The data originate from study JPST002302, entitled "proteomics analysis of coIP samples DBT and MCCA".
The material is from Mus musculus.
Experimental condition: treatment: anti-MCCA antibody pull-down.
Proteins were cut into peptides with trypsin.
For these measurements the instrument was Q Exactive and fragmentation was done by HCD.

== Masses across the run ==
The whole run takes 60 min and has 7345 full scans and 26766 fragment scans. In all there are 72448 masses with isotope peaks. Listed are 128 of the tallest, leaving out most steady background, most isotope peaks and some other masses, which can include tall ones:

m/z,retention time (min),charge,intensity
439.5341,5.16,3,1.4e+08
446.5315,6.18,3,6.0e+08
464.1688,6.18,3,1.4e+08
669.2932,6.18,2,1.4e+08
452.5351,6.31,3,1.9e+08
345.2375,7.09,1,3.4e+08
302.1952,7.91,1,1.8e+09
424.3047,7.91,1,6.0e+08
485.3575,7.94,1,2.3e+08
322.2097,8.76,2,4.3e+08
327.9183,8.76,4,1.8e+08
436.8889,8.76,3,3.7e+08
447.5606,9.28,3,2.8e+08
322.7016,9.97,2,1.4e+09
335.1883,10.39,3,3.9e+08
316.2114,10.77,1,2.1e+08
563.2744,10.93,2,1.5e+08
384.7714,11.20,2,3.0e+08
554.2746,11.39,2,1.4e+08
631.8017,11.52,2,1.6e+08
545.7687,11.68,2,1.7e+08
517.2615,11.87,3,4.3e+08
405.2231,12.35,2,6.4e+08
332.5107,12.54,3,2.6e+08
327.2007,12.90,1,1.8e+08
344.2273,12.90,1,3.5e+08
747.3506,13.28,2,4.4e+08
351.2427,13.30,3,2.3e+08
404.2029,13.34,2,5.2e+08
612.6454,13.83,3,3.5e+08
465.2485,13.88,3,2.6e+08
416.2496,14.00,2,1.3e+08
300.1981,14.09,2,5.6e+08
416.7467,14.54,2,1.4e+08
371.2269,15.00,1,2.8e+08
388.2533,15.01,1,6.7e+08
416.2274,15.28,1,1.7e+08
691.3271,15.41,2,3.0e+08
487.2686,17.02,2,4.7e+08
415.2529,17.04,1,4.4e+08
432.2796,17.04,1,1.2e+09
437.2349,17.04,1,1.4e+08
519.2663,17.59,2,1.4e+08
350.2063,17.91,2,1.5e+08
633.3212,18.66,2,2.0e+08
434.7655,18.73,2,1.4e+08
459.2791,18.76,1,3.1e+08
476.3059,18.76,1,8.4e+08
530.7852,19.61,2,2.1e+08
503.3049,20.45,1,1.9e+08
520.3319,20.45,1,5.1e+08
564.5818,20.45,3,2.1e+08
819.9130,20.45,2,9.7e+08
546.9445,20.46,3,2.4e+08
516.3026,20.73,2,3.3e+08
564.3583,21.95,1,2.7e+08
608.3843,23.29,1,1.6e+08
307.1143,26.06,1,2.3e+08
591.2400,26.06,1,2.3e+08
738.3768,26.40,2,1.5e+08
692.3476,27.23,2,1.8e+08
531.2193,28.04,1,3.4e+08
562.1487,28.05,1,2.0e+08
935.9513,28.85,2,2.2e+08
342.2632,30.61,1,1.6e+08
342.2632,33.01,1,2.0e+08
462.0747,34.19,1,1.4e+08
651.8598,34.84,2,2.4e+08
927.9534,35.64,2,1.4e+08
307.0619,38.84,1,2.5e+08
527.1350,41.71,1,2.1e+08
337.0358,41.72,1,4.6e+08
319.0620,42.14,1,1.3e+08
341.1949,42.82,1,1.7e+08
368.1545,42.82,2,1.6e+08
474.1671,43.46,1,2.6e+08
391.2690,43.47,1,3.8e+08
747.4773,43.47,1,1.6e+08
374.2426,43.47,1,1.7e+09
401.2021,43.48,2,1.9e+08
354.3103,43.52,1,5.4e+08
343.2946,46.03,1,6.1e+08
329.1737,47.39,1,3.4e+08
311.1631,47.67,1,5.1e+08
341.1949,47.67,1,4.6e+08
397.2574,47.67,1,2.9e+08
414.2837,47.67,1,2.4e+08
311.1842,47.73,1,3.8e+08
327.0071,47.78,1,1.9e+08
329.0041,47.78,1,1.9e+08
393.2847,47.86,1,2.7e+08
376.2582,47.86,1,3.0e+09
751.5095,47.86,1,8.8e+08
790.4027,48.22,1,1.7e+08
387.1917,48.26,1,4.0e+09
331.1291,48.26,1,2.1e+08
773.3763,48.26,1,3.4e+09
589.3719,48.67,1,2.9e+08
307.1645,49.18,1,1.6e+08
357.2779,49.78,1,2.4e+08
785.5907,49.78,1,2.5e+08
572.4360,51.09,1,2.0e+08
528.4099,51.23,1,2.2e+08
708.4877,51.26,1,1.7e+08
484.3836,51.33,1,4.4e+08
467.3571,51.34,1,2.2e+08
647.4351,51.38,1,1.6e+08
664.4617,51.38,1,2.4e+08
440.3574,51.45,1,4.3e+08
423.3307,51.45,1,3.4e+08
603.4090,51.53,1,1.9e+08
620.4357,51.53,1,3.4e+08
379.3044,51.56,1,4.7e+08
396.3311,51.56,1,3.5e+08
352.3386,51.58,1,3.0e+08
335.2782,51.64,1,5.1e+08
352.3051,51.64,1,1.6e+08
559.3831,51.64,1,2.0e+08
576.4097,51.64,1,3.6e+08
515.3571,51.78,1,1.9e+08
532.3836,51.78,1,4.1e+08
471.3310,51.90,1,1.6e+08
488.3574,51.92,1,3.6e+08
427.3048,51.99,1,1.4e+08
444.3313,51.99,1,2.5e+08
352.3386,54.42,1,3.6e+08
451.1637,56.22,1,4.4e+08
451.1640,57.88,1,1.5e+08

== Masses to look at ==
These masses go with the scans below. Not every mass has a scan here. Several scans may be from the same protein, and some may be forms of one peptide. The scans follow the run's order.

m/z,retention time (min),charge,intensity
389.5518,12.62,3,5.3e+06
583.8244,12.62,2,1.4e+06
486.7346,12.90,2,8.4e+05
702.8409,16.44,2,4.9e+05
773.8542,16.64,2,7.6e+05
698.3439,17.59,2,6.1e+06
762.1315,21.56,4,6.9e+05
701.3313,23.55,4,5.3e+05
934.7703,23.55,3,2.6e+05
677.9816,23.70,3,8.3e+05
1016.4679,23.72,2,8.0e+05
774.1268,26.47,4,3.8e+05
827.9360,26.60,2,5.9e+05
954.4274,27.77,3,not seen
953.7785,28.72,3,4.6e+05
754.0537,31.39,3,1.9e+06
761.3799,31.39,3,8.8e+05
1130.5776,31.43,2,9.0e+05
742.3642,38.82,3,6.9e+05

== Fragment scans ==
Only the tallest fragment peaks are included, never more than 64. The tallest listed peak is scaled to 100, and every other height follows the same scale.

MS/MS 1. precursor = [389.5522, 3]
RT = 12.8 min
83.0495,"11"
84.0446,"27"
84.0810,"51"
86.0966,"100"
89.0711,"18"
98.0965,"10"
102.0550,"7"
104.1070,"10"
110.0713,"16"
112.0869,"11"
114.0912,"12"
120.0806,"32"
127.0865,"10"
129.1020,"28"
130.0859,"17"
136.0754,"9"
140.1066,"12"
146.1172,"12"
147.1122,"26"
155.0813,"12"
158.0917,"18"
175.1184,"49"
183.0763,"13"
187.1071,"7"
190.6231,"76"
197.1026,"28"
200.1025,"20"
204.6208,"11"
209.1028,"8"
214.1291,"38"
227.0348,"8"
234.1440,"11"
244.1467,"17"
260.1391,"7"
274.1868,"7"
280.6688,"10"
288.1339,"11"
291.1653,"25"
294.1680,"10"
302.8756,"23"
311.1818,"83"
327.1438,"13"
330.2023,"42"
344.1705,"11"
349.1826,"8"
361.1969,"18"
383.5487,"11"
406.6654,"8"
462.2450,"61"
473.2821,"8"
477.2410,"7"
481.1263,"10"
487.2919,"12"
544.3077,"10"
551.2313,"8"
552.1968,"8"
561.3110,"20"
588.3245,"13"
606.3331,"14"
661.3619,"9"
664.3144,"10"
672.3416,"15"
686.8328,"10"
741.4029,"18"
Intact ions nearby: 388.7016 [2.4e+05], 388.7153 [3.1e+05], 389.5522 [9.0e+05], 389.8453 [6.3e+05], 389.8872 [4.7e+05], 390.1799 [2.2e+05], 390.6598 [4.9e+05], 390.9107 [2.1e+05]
Putative peptide: GRPPPTVTWR (prob. 99%)
From: Titin (Ttn, A2ASS6)
Peak assignments: 175.12: y(1) +R | 361.20: y(2) +W | 462.25: y(3) +T | 561.31: y(4) +V | 214.13: b(2) +GR | 311.18: b(3) +P | 204.62: b(4)++ +P | 606.33: b(6) +PT | 158.09: y(1)-NH3 | 344.17: y(2)-NH3 | 741.40: y(6)-H2O | 197.10: b(2)-NH3 | 588.32: b(6)-H2O | 383.55: parent-H2O+++ | 112.09: imm(R-NH3)

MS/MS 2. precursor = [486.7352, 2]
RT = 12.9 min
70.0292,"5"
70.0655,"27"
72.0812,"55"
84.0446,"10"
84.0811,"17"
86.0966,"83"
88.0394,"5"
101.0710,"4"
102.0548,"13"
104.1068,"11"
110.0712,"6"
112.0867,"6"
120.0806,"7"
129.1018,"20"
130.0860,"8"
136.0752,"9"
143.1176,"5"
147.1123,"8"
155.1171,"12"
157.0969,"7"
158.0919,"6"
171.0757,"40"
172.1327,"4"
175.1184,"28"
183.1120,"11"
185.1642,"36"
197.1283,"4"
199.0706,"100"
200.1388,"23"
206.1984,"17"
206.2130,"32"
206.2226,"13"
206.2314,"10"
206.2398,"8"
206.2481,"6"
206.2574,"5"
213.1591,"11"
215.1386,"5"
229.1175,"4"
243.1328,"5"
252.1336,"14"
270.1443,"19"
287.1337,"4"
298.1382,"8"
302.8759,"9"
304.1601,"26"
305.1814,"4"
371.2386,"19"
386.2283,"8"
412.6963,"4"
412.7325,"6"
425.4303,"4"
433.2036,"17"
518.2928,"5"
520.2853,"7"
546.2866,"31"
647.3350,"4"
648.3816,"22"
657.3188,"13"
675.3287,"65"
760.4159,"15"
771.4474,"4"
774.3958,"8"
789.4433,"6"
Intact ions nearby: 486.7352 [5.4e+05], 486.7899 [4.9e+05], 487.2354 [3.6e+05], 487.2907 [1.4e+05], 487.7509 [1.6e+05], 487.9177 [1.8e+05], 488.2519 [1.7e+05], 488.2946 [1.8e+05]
Putative peptide: [Delta:H(2)C(2)]-DGVEIEER (prob. 85%)
From: Titin (Ttn, A2ASS6)
Peak assignments: 175.12: y(1) +R | 304.16: y(2) +E | 433.20: y(3) +E | 546.29: y(4) +I | 675.33: y(5) +E | 774.40: y(6) +V | 199.07: b(2) +[Delta:H(2)C(2)]-DG | 298.14: b(3) +V | 158.09: y(1)-NH3 | 287.13: y(2)-NH3 | 657.32: y(5)-H2O | 171.08: a(2) | 270.14: a(3) | 129.10: internal-GV-CO | 157.10: internal-GV | 215.14: internal-EI-CO | 229.12: internal-VE | 243.13: internal-EI | 72.08: imm(V) | 84.04: imm(E-H2O) | 86.10: imm(L/I) | 88.04: imm(D) | 102.05: imm(E) | 112.09: imm(R-NH3)

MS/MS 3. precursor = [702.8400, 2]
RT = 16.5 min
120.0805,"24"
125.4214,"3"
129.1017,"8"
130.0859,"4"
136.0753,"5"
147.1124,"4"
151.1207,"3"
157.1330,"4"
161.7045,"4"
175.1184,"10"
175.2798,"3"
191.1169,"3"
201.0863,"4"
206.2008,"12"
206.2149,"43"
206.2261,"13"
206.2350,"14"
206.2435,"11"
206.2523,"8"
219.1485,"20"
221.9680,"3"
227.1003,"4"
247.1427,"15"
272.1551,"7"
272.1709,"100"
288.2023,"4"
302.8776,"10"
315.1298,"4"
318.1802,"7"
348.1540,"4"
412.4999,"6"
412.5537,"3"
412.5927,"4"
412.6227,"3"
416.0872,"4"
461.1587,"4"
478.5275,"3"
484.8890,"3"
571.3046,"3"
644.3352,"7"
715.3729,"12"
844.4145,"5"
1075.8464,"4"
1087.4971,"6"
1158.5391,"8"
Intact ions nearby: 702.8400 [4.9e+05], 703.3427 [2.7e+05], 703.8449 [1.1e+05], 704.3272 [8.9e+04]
Putative peptide: VFAENQ[Deamidated]AGLSDPR (prob. 98%)
From: Titin (Ttn, A2ASS6)
Peak assignments: 175.12: y(1) +R | 272.17: y(2) +P | 644.34: y(6) | 715.37: y(7) +A | 844.41: y(8) +Q[Deamidated] | 1087.50: y(10) +EN | 1158.54: y(11) +A | 247.14: b(2) +VF | 318.18: b(3) +A | 219.15: a(2) | 201.09: internal-AE | 315.13: internal-AEN | 348.15: internal-FAE | 120.08: imm(F)

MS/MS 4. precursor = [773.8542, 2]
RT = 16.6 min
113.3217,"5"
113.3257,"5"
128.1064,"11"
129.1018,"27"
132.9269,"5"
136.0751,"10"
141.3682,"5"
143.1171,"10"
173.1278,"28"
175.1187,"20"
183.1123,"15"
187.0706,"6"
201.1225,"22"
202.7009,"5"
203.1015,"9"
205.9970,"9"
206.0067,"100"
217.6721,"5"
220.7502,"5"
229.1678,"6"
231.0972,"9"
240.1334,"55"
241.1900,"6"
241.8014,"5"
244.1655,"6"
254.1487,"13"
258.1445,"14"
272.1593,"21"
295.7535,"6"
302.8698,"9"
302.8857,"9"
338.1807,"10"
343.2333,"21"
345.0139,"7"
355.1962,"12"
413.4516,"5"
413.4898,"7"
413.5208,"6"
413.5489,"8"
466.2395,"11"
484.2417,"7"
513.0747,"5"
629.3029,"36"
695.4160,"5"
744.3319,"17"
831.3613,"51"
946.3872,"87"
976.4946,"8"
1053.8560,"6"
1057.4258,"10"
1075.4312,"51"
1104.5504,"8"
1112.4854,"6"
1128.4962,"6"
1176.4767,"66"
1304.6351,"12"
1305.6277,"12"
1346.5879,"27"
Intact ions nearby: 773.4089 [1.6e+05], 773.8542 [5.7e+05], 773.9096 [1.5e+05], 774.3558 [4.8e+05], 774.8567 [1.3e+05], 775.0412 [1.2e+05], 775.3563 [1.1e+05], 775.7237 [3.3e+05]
Putative peptide: VTGLTEN[Deamidated]SDYQYR (prob. 99%)
From: Titin (Ttn, A2ASS6)
Peak assignments: 175.12: y(1) +R | 338.18: y(2) +Y | 466.24: y(3) +Q | 629.30: y(4) +Y | 744.33: y(5) +D | 831.36: y(6) +S | 946.39: y(7) +N[Deamidated] | 1075.43: y(8) +E | 1176.48: y(9) +T | 1346.59: y(11) +GL | 201.12: b(2) +VT | 258.14: b(3) +G | 1057.43: y(8)-H2O | 183.11: b(2)-H2O | 240.13: b(3)-H2O | 173.13: a(2) | 203.10: internal-TE-CO | 231.10: internal-TE | 254.15: internal-TGL-H2O | 272.16: internal-TGL | 136.08: imm(Y)

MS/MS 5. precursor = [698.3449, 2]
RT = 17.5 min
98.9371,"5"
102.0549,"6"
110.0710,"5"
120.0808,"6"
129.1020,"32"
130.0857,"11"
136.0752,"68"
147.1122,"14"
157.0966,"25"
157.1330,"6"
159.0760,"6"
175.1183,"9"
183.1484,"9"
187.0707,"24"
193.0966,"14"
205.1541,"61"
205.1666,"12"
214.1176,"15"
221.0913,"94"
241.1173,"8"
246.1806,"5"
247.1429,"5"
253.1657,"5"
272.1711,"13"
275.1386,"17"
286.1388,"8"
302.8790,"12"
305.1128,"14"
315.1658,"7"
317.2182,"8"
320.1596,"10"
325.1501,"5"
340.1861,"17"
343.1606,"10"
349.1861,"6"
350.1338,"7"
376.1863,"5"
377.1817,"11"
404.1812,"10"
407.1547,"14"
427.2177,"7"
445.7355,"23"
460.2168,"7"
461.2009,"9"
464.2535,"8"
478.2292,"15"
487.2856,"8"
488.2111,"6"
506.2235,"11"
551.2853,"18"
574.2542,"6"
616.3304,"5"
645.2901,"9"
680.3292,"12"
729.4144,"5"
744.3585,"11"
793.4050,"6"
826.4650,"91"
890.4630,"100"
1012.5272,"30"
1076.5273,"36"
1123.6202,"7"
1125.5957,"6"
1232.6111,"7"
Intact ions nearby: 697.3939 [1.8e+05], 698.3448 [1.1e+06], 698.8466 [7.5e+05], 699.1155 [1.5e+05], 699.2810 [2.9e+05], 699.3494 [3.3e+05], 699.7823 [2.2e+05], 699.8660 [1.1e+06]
Putative peptide: YGVGEPLESM[Oxidation]AVK (prob. 99%)
From: Titin (Ttn, A2ASS6)
Peak assignments: 147.11: y(1) +K | 246.18: y(2) +V | 317.22: y(3) +A | 464.25: y(4) +M[Oxidation] | 551.29: y(5) +S | 680.33: y(6) +E | 793.41: y(7) +L | 890.46: y(8) +P | 445.74: y(8)++ | 1076.53: y(10) +GE | 1232.61: y(12) +GV | 221.09: b(2) +YG | 320.16: b(3) +V | 377.18: b(4) +G | 506.22: b(5) +E | 129.10: y(1)-H2O | 130.09: y(1)-NH3 | 487.29: y(5)-CH4SO | 616.33: y(6)-CH4SO | 729.41: y(7)-CH4SO | 826.47: y(8)-CH4SO | 1012.53: y(10)-CH4SO | 488.21: b(5)-H2O | 193.10: a(2) | 349.19: a(4) | 478.23: a(5) | 157.10: internal-GV | 159.08: internal-GE-CO | 187.07: internal-GE | 214.12: internal-GVG | 286.14: internal-VGE | 340.19: internal-EPL | 343.16: internal-GVGE | 427.22: internal-PLES | 574.25: internal-PLESM[Oxidation] | 645.29: internal-PLESM[Oxidation]A | 102.05: imm(E) | 136.08: imm(Y)

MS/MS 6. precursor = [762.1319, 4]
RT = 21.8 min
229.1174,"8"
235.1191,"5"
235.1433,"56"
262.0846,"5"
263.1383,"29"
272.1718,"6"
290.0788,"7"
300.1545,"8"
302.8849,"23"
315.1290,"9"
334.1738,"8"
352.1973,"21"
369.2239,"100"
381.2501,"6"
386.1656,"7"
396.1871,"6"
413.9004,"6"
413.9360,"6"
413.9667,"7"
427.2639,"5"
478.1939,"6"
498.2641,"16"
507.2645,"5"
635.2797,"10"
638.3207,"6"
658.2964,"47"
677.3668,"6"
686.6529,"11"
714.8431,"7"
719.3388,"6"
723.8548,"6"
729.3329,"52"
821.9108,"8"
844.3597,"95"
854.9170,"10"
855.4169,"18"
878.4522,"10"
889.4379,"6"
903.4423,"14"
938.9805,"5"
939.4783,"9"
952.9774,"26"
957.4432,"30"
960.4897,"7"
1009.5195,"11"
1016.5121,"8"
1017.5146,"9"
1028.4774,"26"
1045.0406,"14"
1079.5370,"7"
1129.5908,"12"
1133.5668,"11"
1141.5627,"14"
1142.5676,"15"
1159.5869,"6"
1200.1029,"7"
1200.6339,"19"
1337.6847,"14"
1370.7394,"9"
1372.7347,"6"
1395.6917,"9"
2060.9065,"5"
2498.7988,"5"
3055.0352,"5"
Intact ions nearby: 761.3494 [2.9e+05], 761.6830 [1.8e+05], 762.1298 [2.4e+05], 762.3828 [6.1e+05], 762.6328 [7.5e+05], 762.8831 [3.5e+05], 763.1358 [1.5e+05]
Putative peptide: VYAENAAGIGKPSHPSEPVLAIDAC[Carbamidomethyl]EPPR (prob. 99%)
From: Titin (Ttn, A2ASS6)
Peak assignments: 272.17: y(2) +PR | 369.22: y(3) +P | 498.26: y(4) +E | 658.30: y(5) +C[Carbamidomethyl] | 729.33: y(6) +A | 844.36: y(7) +D | 957.44: y(8) +I | 1028.48: y(9) +A | 1141.56: y(10) +L | 1337.68: y(12) +PV | 263.14: b(2) +VY | 334.17: b(3) +A | 719.34: b(7) | 889.44: b(9) +GI | 1395.69: b(14) | 854.92: b(17)++ +PSE | 903.44: b(18)++ +P | 952.98: b(19)++ +V | 1009.52: b(20)++ +L | 1045.04: b(21)++ +A | 352.20: y(3)-NH3 | 235.14: a(2) | 229.12: internal-ID | 235.12: internal-HP | 262.08: internal-C[Carbamidomethyl]E-CO | 290.08: internal-C[Carbamidomethyl]E | 300.15: internal-AID | 315.13: internal-AEN | 381.25: internal-PVLA | 386.17: internal-AENA | 478.19: internal-YAEN | 635.28: internal-PSHPSE | 855.42: b(17)++ isotope | 1142.57: y(10) isotope

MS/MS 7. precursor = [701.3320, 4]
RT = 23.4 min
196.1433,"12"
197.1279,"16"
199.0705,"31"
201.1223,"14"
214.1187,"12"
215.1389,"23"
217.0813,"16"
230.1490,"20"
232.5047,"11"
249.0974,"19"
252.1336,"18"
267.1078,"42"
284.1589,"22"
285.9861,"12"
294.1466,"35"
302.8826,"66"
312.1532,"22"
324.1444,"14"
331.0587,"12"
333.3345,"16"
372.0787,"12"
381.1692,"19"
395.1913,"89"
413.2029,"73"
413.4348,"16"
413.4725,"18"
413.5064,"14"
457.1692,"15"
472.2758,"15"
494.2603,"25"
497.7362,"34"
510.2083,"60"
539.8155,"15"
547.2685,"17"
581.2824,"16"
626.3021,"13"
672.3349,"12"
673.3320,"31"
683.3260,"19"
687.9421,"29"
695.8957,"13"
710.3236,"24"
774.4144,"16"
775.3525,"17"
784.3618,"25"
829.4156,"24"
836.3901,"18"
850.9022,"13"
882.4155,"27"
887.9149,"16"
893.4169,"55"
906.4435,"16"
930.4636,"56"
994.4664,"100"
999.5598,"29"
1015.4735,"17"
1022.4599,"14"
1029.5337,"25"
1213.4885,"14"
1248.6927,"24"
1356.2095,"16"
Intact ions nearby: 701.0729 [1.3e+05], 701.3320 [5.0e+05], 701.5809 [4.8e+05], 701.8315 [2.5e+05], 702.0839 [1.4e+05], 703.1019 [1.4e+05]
Putative peptide: ESITVGWHEPVSN[Deamidated]GGSAVTGYHLEM[Oxidation]K (prob. 85%)
From: Titin (Ttn, A2ASS6)
Peak assignments: 294.15: y(2) +M[Oxidation]K | 673.33: y(5) +HLE | 836.39: y(6) +Y | 893.42: y(7) +G | 994.47: y(8) +T | 497.74: y(8)++ | 547.27: y(9)++ +V | 626.30: y(11)++ +SA | 683.33: y(13)++ +GG | 784.36: y(15)++ +SN[Deamidated] | 882.42: y(17)++ +PV | 1015.47: y(19)++ +HE | 217.08: b(2) +ES | 230.15: y(2)-CH4SO | 472.28: y(4)-CH4SO | 829.42: y(7)-CH4SO | 930.46: y(8)-CH4SO | 1029.53: y(9)-CH4SO | 775.35: y(15)-H2O++ | 199.07: b(2)-H2O | 312.15: b(3)-H2O | 413.20: b(4)-H2O | 710.32: b(13)-H2O++ | 284.16: internal-PVS | 381.17: internal-GWH | 510.21: internal-GWHE

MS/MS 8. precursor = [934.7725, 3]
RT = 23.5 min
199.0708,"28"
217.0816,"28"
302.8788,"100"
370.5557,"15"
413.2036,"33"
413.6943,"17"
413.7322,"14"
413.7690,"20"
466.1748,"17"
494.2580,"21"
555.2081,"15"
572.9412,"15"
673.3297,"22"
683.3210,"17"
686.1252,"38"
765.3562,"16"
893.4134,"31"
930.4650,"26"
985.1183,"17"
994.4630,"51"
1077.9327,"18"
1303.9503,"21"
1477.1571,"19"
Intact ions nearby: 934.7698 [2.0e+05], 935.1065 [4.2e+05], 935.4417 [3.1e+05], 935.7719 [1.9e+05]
The same neutral mass as scan 7, at another charge and at about the same time. Shared peaks include that scan's b(2), y(5), y(7), y(8) and y(13)++.
Putative peptide: ESITVGWHEPVSN[Deamidated]GGSAVTGYHLEM[Oxidation]K (prob. 60%)
From: Titin (Ttn, A2ASS6), if the peptide is right
Peak assignments: 673.33: y(5) | 893.41: y(7) +GY | 994.46: y(8) +T | 683.32: y(13)++ | 217.08: b(2) +ES | 930.47: y(8)-CH4SO | 199.07: b(2)-H2O | 413.20: b(4)-H2O

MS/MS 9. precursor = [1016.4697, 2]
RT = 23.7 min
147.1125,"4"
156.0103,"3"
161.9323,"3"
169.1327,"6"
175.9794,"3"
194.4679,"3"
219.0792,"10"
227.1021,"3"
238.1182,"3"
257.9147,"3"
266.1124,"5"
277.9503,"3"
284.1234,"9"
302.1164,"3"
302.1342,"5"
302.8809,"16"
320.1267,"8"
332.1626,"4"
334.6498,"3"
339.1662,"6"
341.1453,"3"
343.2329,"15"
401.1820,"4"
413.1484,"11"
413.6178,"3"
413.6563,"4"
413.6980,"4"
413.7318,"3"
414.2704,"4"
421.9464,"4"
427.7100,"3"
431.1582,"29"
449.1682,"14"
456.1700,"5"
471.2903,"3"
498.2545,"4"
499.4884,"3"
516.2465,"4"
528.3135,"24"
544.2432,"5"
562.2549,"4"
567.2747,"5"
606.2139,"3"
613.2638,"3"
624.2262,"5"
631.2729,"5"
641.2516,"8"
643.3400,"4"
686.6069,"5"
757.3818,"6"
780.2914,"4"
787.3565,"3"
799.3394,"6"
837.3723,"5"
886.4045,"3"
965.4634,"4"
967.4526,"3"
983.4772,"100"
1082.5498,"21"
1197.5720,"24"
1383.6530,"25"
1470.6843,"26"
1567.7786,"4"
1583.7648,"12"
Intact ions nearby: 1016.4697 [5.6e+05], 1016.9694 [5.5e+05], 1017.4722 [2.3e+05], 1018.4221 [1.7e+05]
Putative peptide: ETAM[Oxidation]LSWDVPENDGGAPVK (prob. 99%)
From: Titin (Ttn, A2ASS6)
Peak assignments: 147.11: y(1) +K | 343.23: y(3) +PV | 414.27: y(4) +A | 471.29: y(5) +G | 528.31: y(6) +G | 643.34: y(7) +D | 757.38: y(8) +N | 983.48: y(10) +PE | 1082.55: y(11) +V | 1197.57: y(12) +D | 1383.65: y(13) +W | 1470.68: y(14) +S | 1583.76: y(15) +L | 302.13: b(3) +ETA | 449.17: b(4) +M[Oxidation] | 562.25: b(5) +L | 965.46: y(10)-H2O | 284.12: b(3)-H2O | 431.16: b(4)-H2O | 498.25: b(5)-CH4SO | 544.24: b(5)-H2O | 631.27: b(6)-H2O | 219.08: internal-AM[Oxidation] | 227.10: internal-PE | 302.12: internal-TAM[Oxidation]-H2O | 320.13: internal-TAM[Oxidation] | 332.16: internal-AM[Oxidation]L | 341.15: internal-PEN | 401.18: internal-WDV | 456.17: internal-PEND

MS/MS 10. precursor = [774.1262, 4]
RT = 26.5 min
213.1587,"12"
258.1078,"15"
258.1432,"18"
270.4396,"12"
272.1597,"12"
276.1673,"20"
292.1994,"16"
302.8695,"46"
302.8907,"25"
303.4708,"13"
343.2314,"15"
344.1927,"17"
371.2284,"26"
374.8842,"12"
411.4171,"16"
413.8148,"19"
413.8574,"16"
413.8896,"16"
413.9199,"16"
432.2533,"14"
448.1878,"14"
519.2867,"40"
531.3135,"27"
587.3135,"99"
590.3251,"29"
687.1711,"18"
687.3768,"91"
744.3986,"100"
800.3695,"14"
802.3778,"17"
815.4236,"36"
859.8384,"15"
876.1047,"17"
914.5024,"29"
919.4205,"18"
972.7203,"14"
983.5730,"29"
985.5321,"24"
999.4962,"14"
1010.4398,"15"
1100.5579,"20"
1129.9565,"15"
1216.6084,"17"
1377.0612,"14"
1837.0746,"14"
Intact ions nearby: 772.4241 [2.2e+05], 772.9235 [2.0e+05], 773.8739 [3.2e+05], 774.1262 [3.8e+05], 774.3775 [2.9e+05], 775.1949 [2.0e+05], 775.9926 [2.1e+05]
Putative peptide: VTGLVEGNEYEFHVM[Oxidation]AENAAGIGPASGISR isolated at M+2 (prob. 85%)
From: Titin (Ttn, A2ASS6)
Peak assignments: 432.25: y(4) | 519.29: y(5) +S | 590.33: y(6) +A | 687.38: y(7) +P | 344.19: y(7)++ | 744.40: y(8) +G | 914.50: y(10) +GI | 985.53: y(11) +A | 258.14: b(3) +VTG | 371.23: b(4) +L | 343.23: a(4) | 272.16: internal-TGL

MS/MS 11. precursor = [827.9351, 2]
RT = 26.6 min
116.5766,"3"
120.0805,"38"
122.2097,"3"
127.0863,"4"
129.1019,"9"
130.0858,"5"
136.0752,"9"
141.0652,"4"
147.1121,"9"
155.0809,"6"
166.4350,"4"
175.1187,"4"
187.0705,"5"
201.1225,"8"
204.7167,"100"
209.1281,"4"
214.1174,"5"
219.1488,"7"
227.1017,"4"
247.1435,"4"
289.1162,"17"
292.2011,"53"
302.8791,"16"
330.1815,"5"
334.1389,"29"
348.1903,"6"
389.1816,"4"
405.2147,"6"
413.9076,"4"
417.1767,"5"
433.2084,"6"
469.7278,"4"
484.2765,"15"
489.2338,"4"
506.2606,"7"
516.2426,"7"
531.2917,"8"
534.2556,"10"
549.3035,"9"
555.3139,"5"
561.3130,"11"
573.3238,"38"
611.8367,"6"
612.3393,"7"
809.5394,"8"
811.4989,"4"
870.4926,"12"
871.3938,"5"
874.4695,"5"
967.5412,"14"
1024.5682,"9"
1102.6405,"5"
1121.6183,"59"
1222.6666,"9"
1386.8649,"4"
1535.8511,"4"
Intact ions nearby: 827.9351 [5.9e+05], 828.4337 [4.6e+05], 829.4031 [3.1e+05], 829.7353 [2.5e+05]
Putative peptide: N[Deamidated]AFVTPGPPSIPEVTK (prob. 98%)
From: Titin (Ttn, A2ASS6)
Peak assignments: 147.11: y(1) +K | 573.32: y(5) | 870.49: y(8) +PSI | 967.54: y(9) +P | 484.28: y(9)++ | 1024.57: y(10) +G | 1121.62: y(11) +P | 561.31: y(11)++ | 1222.67: y(12) +T | 611.84: y(12)++ | 187.07: b(2) +N[Deamidated]A | 334.14: b(3) +F | 433.21: b(4) +V | 534.26: b(5) +T | 129.10: y(1)-H2O | 130.09: y(1)-NH3 | 555.31: y(5)-H2O | 516.24: b(5)-H2O | 405.21: a(4) | 506.26: a(5) | 127.09: internal-PG-CO | 155.08: internal-PG | 201.12: internal-VT | 219.15: internal-FV-CO | 227.10: internal-PE | 247.14: internal-FV | 330.18: internal-FVT-H2O | 348.19: internal-FVT | 549.30: internal-PGPPSI | 120.08: imm(F) | 612.34: y(12)++ isotope

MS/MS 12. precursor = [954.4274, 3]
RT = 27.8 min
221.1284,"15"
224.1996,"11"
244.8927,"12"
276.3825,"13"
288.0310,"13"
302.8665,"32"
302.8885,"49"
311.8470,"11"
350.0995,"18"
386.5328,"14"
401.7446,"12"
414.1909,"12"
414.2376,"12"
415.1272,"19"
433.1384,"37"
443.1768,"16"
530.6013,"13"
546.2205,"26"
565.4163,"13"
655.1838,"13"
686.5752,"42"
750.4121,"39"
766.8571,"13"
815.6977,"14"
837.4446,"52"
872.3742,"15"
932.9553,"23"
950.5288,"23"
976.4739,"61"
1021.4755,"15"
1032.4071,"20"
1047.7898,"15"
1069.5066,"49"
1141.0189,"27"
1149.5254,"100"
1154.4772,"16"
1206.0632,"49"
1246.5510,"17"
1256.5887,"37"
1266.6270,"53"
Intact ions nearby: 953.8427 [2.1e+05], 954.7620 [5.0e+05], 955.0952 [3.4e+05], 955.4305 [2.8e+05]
Putative peptide: DSM[Oxidation]TLC[Carbamidomethyl]WSRPETDGGSDISGYIIER (prob. 90%)
From: Titin (Ttn, A2ASS6)
Peak assignments: 750.41: y(6) | 837.44: y(7) +S | 950.53: y(8) +I | 1266.63: y(12) | 932.96: y(17)++ | 976.47: y(18)++ +S | 1069.51: y(19)++ +W | 1149.53: y(20)++ +C[Carbamidomethyl] | 1206.06: y(21)++ +L | 1256.59: y(22)++ +T | 350.10: b(3) +DSM[Oxidation] | 1141.02: y(20)-NH3++ | 433.14: b(4)-H2O | 546.22: b(5)-H2O | 443.18: internal-PETD

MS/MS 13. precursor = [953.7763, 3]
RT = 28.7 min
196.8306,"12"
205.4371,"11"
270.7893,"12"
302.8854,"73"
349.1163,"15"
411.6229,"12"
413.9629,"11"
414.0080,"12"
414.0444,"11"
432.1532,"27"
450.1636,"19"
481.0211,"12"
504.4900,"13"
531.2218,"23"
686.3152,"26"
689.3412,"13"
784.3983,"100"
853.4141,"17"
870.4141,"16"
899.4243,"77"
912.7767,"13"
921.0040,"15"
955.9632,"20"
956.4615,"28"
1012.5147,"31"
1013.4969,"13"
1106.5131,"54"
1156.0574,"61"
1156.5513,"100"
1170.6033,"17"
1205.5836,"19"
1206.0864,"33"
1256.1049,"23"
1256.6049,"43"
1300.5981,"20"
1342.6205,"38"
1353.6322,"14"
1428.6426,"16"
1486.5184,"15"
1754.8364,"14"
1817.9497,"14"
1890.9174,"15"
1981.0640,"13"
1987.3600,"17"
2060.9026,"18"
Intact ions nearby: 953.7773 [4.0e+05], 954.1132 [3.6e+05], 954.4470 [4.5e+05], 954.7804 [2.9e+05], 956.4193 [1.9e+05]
Putative peptide: NSM[Oxidation]TVVWDRPTVDGGSEIN[Deamidated]GYFLER (prob. 90%)
From: Titin (Ttn, A2ASS6)
Peak assignments: 784.40: y(6) | 899.42: y(7) +N[Deamidated] | 1012.51: y(8) +I | 1342.62: y(12) | 1754.84: y(16) | 955.96: y(17)++ +R | 1106.51: y(19)++ +WD | 1156.06: y(20)++ +V | 1205.58: y(21)++ +V | 1256.10: y(22)++ +T | 349.12: b(3) +NSM[Oxidation] | 450.16: b(4) +T | 432.15: b(4)-H2O | 531.22: b(5)-H2O | 956.46: y(17)++ isotope | 1156.55: y(20)++ isotope | 1206.09: y(21)++ isotope | 1256.60: y(22)++ isotope

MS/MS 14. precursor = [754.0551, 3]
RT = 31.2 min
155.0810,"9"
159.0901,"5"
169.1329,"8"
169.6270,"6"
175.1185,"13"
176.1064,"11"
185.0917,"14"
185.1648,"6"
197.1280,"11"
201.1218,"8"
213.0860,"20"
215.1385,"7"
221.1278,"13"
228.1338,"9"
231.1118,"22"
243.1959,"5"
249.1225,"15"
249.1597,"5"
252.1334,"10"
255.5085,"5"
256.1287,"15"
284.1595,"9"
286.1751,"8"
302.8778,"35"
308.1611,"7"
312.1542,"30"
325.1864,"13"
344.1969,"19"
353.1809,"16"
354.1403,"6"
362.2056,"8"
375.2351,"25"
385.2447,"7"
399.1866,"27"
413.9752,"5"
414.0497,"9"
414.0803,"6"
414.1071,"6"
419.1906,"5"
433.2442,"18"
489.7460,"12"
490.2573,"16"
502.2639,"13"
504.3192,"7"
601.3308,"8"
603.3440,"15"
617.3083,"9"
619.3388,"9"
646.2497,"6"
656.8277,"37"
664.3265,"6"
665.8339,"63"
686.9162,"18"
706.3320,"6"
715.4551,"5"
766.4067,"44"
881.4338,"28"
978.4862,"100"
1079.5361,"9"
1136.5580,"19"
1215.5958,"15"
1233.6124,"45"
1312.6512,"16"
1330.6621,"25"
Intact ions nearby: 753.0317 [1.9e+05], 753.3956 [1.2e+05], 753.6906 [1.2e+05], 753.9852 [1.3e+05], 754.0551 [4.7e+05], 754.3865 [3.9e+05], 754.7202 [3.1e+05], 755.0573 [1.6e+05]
Putative peptide: FTLAVSPVDPPGTPDYIDVTR (prob. 99%)
From: Titin (Ttn, A2ASS6)
Peak assignments: 175.12: y(1) +R | 375.24: y(3) +VT | 490.26: y(4) +D | 603.34: y(5) +I | 766.41: y(6) +Y | 881.43: y(7) +D | 978.49: y(8) +P | 489.75: y(8)++ | 1079.54: y(9) +T | 1136.56: y(10) +G | 1233.61: y(11) +P | 617.31: y(11)++ | 1330.66: y(12) +P | 665.83: y(12)++ | 249.12: b(2) +FT | 362.21: b(3) +L | 433.24: b(4) +A | 619.34: b(6) +VS | 1215.60: y(11)-H2O | 1312.65: y(12)-H2O | 656.83: y(12)-H2O++ | 231.11: b(2)-H2O | 344.20: b(3)-H2O | 601.33: b(6)-H2O | 221.13: a(2) | 155.08: internal-PG | 169.13: internal-PV-CO | 185.09: internal-SP | 197.13: internal-PV | 201.12: internal-VT | 213.09: internal-DP | 215.14: internal-TL | 252.13: internal-PPG | 256.13: internal-PGT | 284.16: internal-VSP | 286.18: internal-TLA | 312.15: internal-PVD | 353.18: internal-PPGT | 385.24: internal-TLAV | 399.19: internal-SPVD

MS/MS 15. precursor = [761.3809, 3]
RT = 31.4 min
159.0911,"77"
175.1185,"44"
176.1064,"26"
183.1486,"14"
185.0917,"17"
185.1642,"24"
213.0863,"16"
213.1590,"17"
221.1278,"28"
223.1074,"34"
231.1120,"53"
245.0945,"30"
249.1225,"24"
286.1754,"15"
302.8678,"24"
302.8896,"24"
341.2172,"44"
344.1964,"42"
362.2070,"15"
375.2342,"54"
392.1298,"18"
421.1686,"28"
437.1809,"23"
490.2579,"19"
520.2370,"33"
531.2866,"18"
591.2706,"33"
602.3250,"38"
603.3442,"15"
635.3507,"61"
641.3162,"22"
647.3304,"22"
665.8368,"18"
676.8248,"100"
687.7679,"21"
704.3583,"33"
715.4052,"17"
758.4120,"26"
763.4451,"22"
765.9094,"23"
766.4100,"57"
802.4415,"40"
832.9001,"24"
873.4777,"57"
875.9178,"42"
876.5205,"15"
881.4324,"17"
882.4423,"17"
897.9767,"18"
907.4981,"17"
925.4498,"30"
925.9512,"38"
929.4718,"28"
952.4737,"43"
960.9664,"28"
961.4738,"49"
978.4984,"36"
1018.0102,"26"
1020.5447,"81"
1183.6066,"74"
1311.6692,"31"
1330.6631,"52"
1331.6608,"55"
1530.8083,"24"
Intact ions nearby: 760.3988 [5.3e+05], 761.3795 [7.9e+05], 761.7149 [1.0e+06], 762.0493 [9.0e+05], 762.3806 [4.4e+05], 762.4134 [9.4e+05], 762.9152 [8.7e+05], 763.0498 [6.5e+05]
Compared with scan 14, this peptide measures about 21.98 Da heavier. Recurring here: scan 14's y(3), y(4), y(5), y(6), y(7), y(8), y(12) and y(12)++.
Putative peptide: FTLAVSPVDPPGTPDYIDVTR, carrying a sodium ion in place of a proton (+21.982 Da) at an undetermined site (prob. 90%)
From: Titin (Ttn, A2ASS6)
Peak assignments: 175.12: y(1) +R | 375.23: y(3) +VT | 490.26: y(4) +D | 603.34: y(5) +I | 766.41: y(6) +Y | 881.43: y(7) +D | 978.50: y(8) +P | 1330.66: y(12) | 665.84: y(12)++ | 875.92: y(16)++ | 925.45: y(17)++ +V | 960.97: y(18)++ +A | 249.12: b(2) +FT | 362.21: b(3) +L | 952.47: b(9) | 231.11: b(2)-H2O | 344.20: b(3)-H2O | 221.13: a(2) | 286.18: internal-TLA | 421.17: internal-SPVD[Cation:Na] | 882.44: y(7) isotope | 925.95: y(17)++ isotope | 961.47: y(18)++ isotope | 1331.66: y(12) isotope

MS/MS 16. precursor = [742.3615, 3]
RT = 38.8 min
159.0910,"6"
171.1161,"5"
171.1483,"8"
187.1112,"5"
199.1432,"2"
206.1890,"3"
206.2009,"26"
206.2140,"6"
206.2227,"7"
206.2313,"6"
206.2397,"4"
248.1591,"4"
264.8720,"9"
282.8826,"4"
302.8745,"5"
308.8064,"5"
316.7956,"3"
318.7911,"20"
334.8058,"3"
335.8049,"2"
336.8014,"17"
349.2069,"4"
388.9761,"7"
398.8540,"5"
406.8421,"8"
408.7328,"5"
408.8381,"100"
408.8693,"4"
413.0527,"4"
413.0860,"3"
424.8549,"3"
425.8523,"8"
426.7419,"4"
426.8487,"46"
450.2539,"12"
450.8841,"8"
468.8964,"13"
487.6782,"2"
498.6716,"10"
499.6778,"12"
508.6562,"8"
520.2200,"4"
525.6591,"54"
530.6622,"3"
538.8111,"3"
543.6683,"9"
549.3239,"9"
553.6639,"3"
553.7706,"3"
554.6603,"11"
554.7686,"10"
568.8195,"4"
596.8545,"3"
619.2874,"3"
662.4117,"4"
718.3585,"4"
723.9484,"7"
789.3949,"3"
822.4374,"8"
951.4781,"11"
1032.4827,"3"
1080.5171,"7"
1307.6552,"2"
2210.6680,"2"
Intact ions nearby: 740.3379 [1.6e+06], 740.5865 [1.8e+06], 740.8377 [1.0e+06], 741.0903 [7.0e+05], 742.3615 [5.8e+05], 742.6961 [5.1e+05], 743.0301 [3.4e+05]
Putative peptide: VVWSM[Oxidation]VAENLEEC[Carbamidomethyl]IVTTTK (prob. 99%)
From: Titin (Ttn, A2ASS6)
Peak assignments: 248.16: y(2) +TK | 349.21: y(3) +T | 450.25: y(4) +T | 549.32: y(5) +V | 662.41: y(6) +I | 822.44: y(7) +C[Carbamidomethyl] | 951.48: y(8) +E | 1080.52: y(9) +E | 1307.66: y(11) +NL | 199.14: b(2) +VV | 619.29: b(5) +WSM[Oxidation] | 718.36: b(6) +V | 789.39: b(7) +A | 1032.48: b(9) +EN | 171.15: a(2) | 159.09: imm(W)

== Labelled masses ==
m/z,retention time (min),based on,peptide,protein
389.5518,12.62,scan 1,GRPPPTVTWR,Ttn
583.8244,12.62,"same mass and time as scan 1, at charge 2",GRPPPTVTWR,Ttn
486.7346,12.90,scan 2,[Delta:H(2)C(2)]-DGVEIEER,Ttn
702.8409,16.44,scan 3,VFAENQ[Deamidated]AGLSDPR,Ttn
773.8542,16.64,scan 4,VTGLTEN[Deamidated]SDYQYR,Ttn
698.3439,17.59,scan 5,YGVGEPLESM[Oxidation]AVK,Ttn
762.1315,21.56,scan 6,VYAENAAGIGKPSHPSEPVLAIDAC[Carbamidomethyl]EPPR,Ttn
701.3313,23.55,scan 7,ESITVGWHEPVSN[Deamidated]GGSAVTGYHLEM[Oxidation]K,Ttn
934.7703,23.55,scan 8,ESITVGWHEPVSN[Deamidated]GGSAVTGYHLEM[Oxidation]K (uncertain),"Ttn, if the peptide is right"
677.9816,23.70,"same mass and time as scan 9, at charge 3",ETAM[Oxidation]LSWDVPENDGGAPVK,Ttn
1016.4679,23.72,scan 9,ETAM[Oxidation]LSWDVPENDGGAPVK,Ttn
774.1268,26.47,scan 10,VTGLVEGNEYEFHVM[Oxidation]AENAAGIGPASGISR isolated at M+2,Ttn
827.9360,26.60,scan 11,N[Deamidated]AFVTPGPPSIPEVTK,Ttn
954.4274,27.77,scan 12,DSM[Oxidation]TLC[Carbamidomethyl]WSRPETDGGSDISGYIIER,Ttn
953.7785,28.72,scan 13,NSM[Oxidation]TVVWDRPTVDGGSEIN[Deamidated]GYFLER,Ttn
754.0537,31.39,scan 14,FTLAVSPVDPPGTPDYIDVTR,Ttn
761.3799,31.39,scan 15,"FTLAVSPVDPPGTPDYIDVTR and a sodium ion in place of a proton (+21.982 Da), position not fixed by the fragments",Ttn
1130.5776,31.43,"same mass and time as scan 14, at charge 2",FTLAVSPVDPPGTPDYIDVTR,Ttn
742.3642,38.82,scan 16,VVWSM[Oxidation]VAENLEEC[Carbamidomethyl]IVTTTK,Ttn

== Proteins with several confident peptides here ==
- Scans 1, 2, 3, 4, 5, 6, 7, 9, 10, 11, 12, 13, 14, 15 and 16: 14 peptides of Titin (Ttn, A2ASS6). These scans cover residues 27615-27622, 27752-27764, 27786-27810, 28081-28099, 28236-28248, 28473-28498, 28533-28561, 28800-28818, 28850-28865, 28869-28893, 28916-28928, 29086-29095, 29637-29657 and 30003-30032 of its 35213 residues. Scan 8 may belong here too.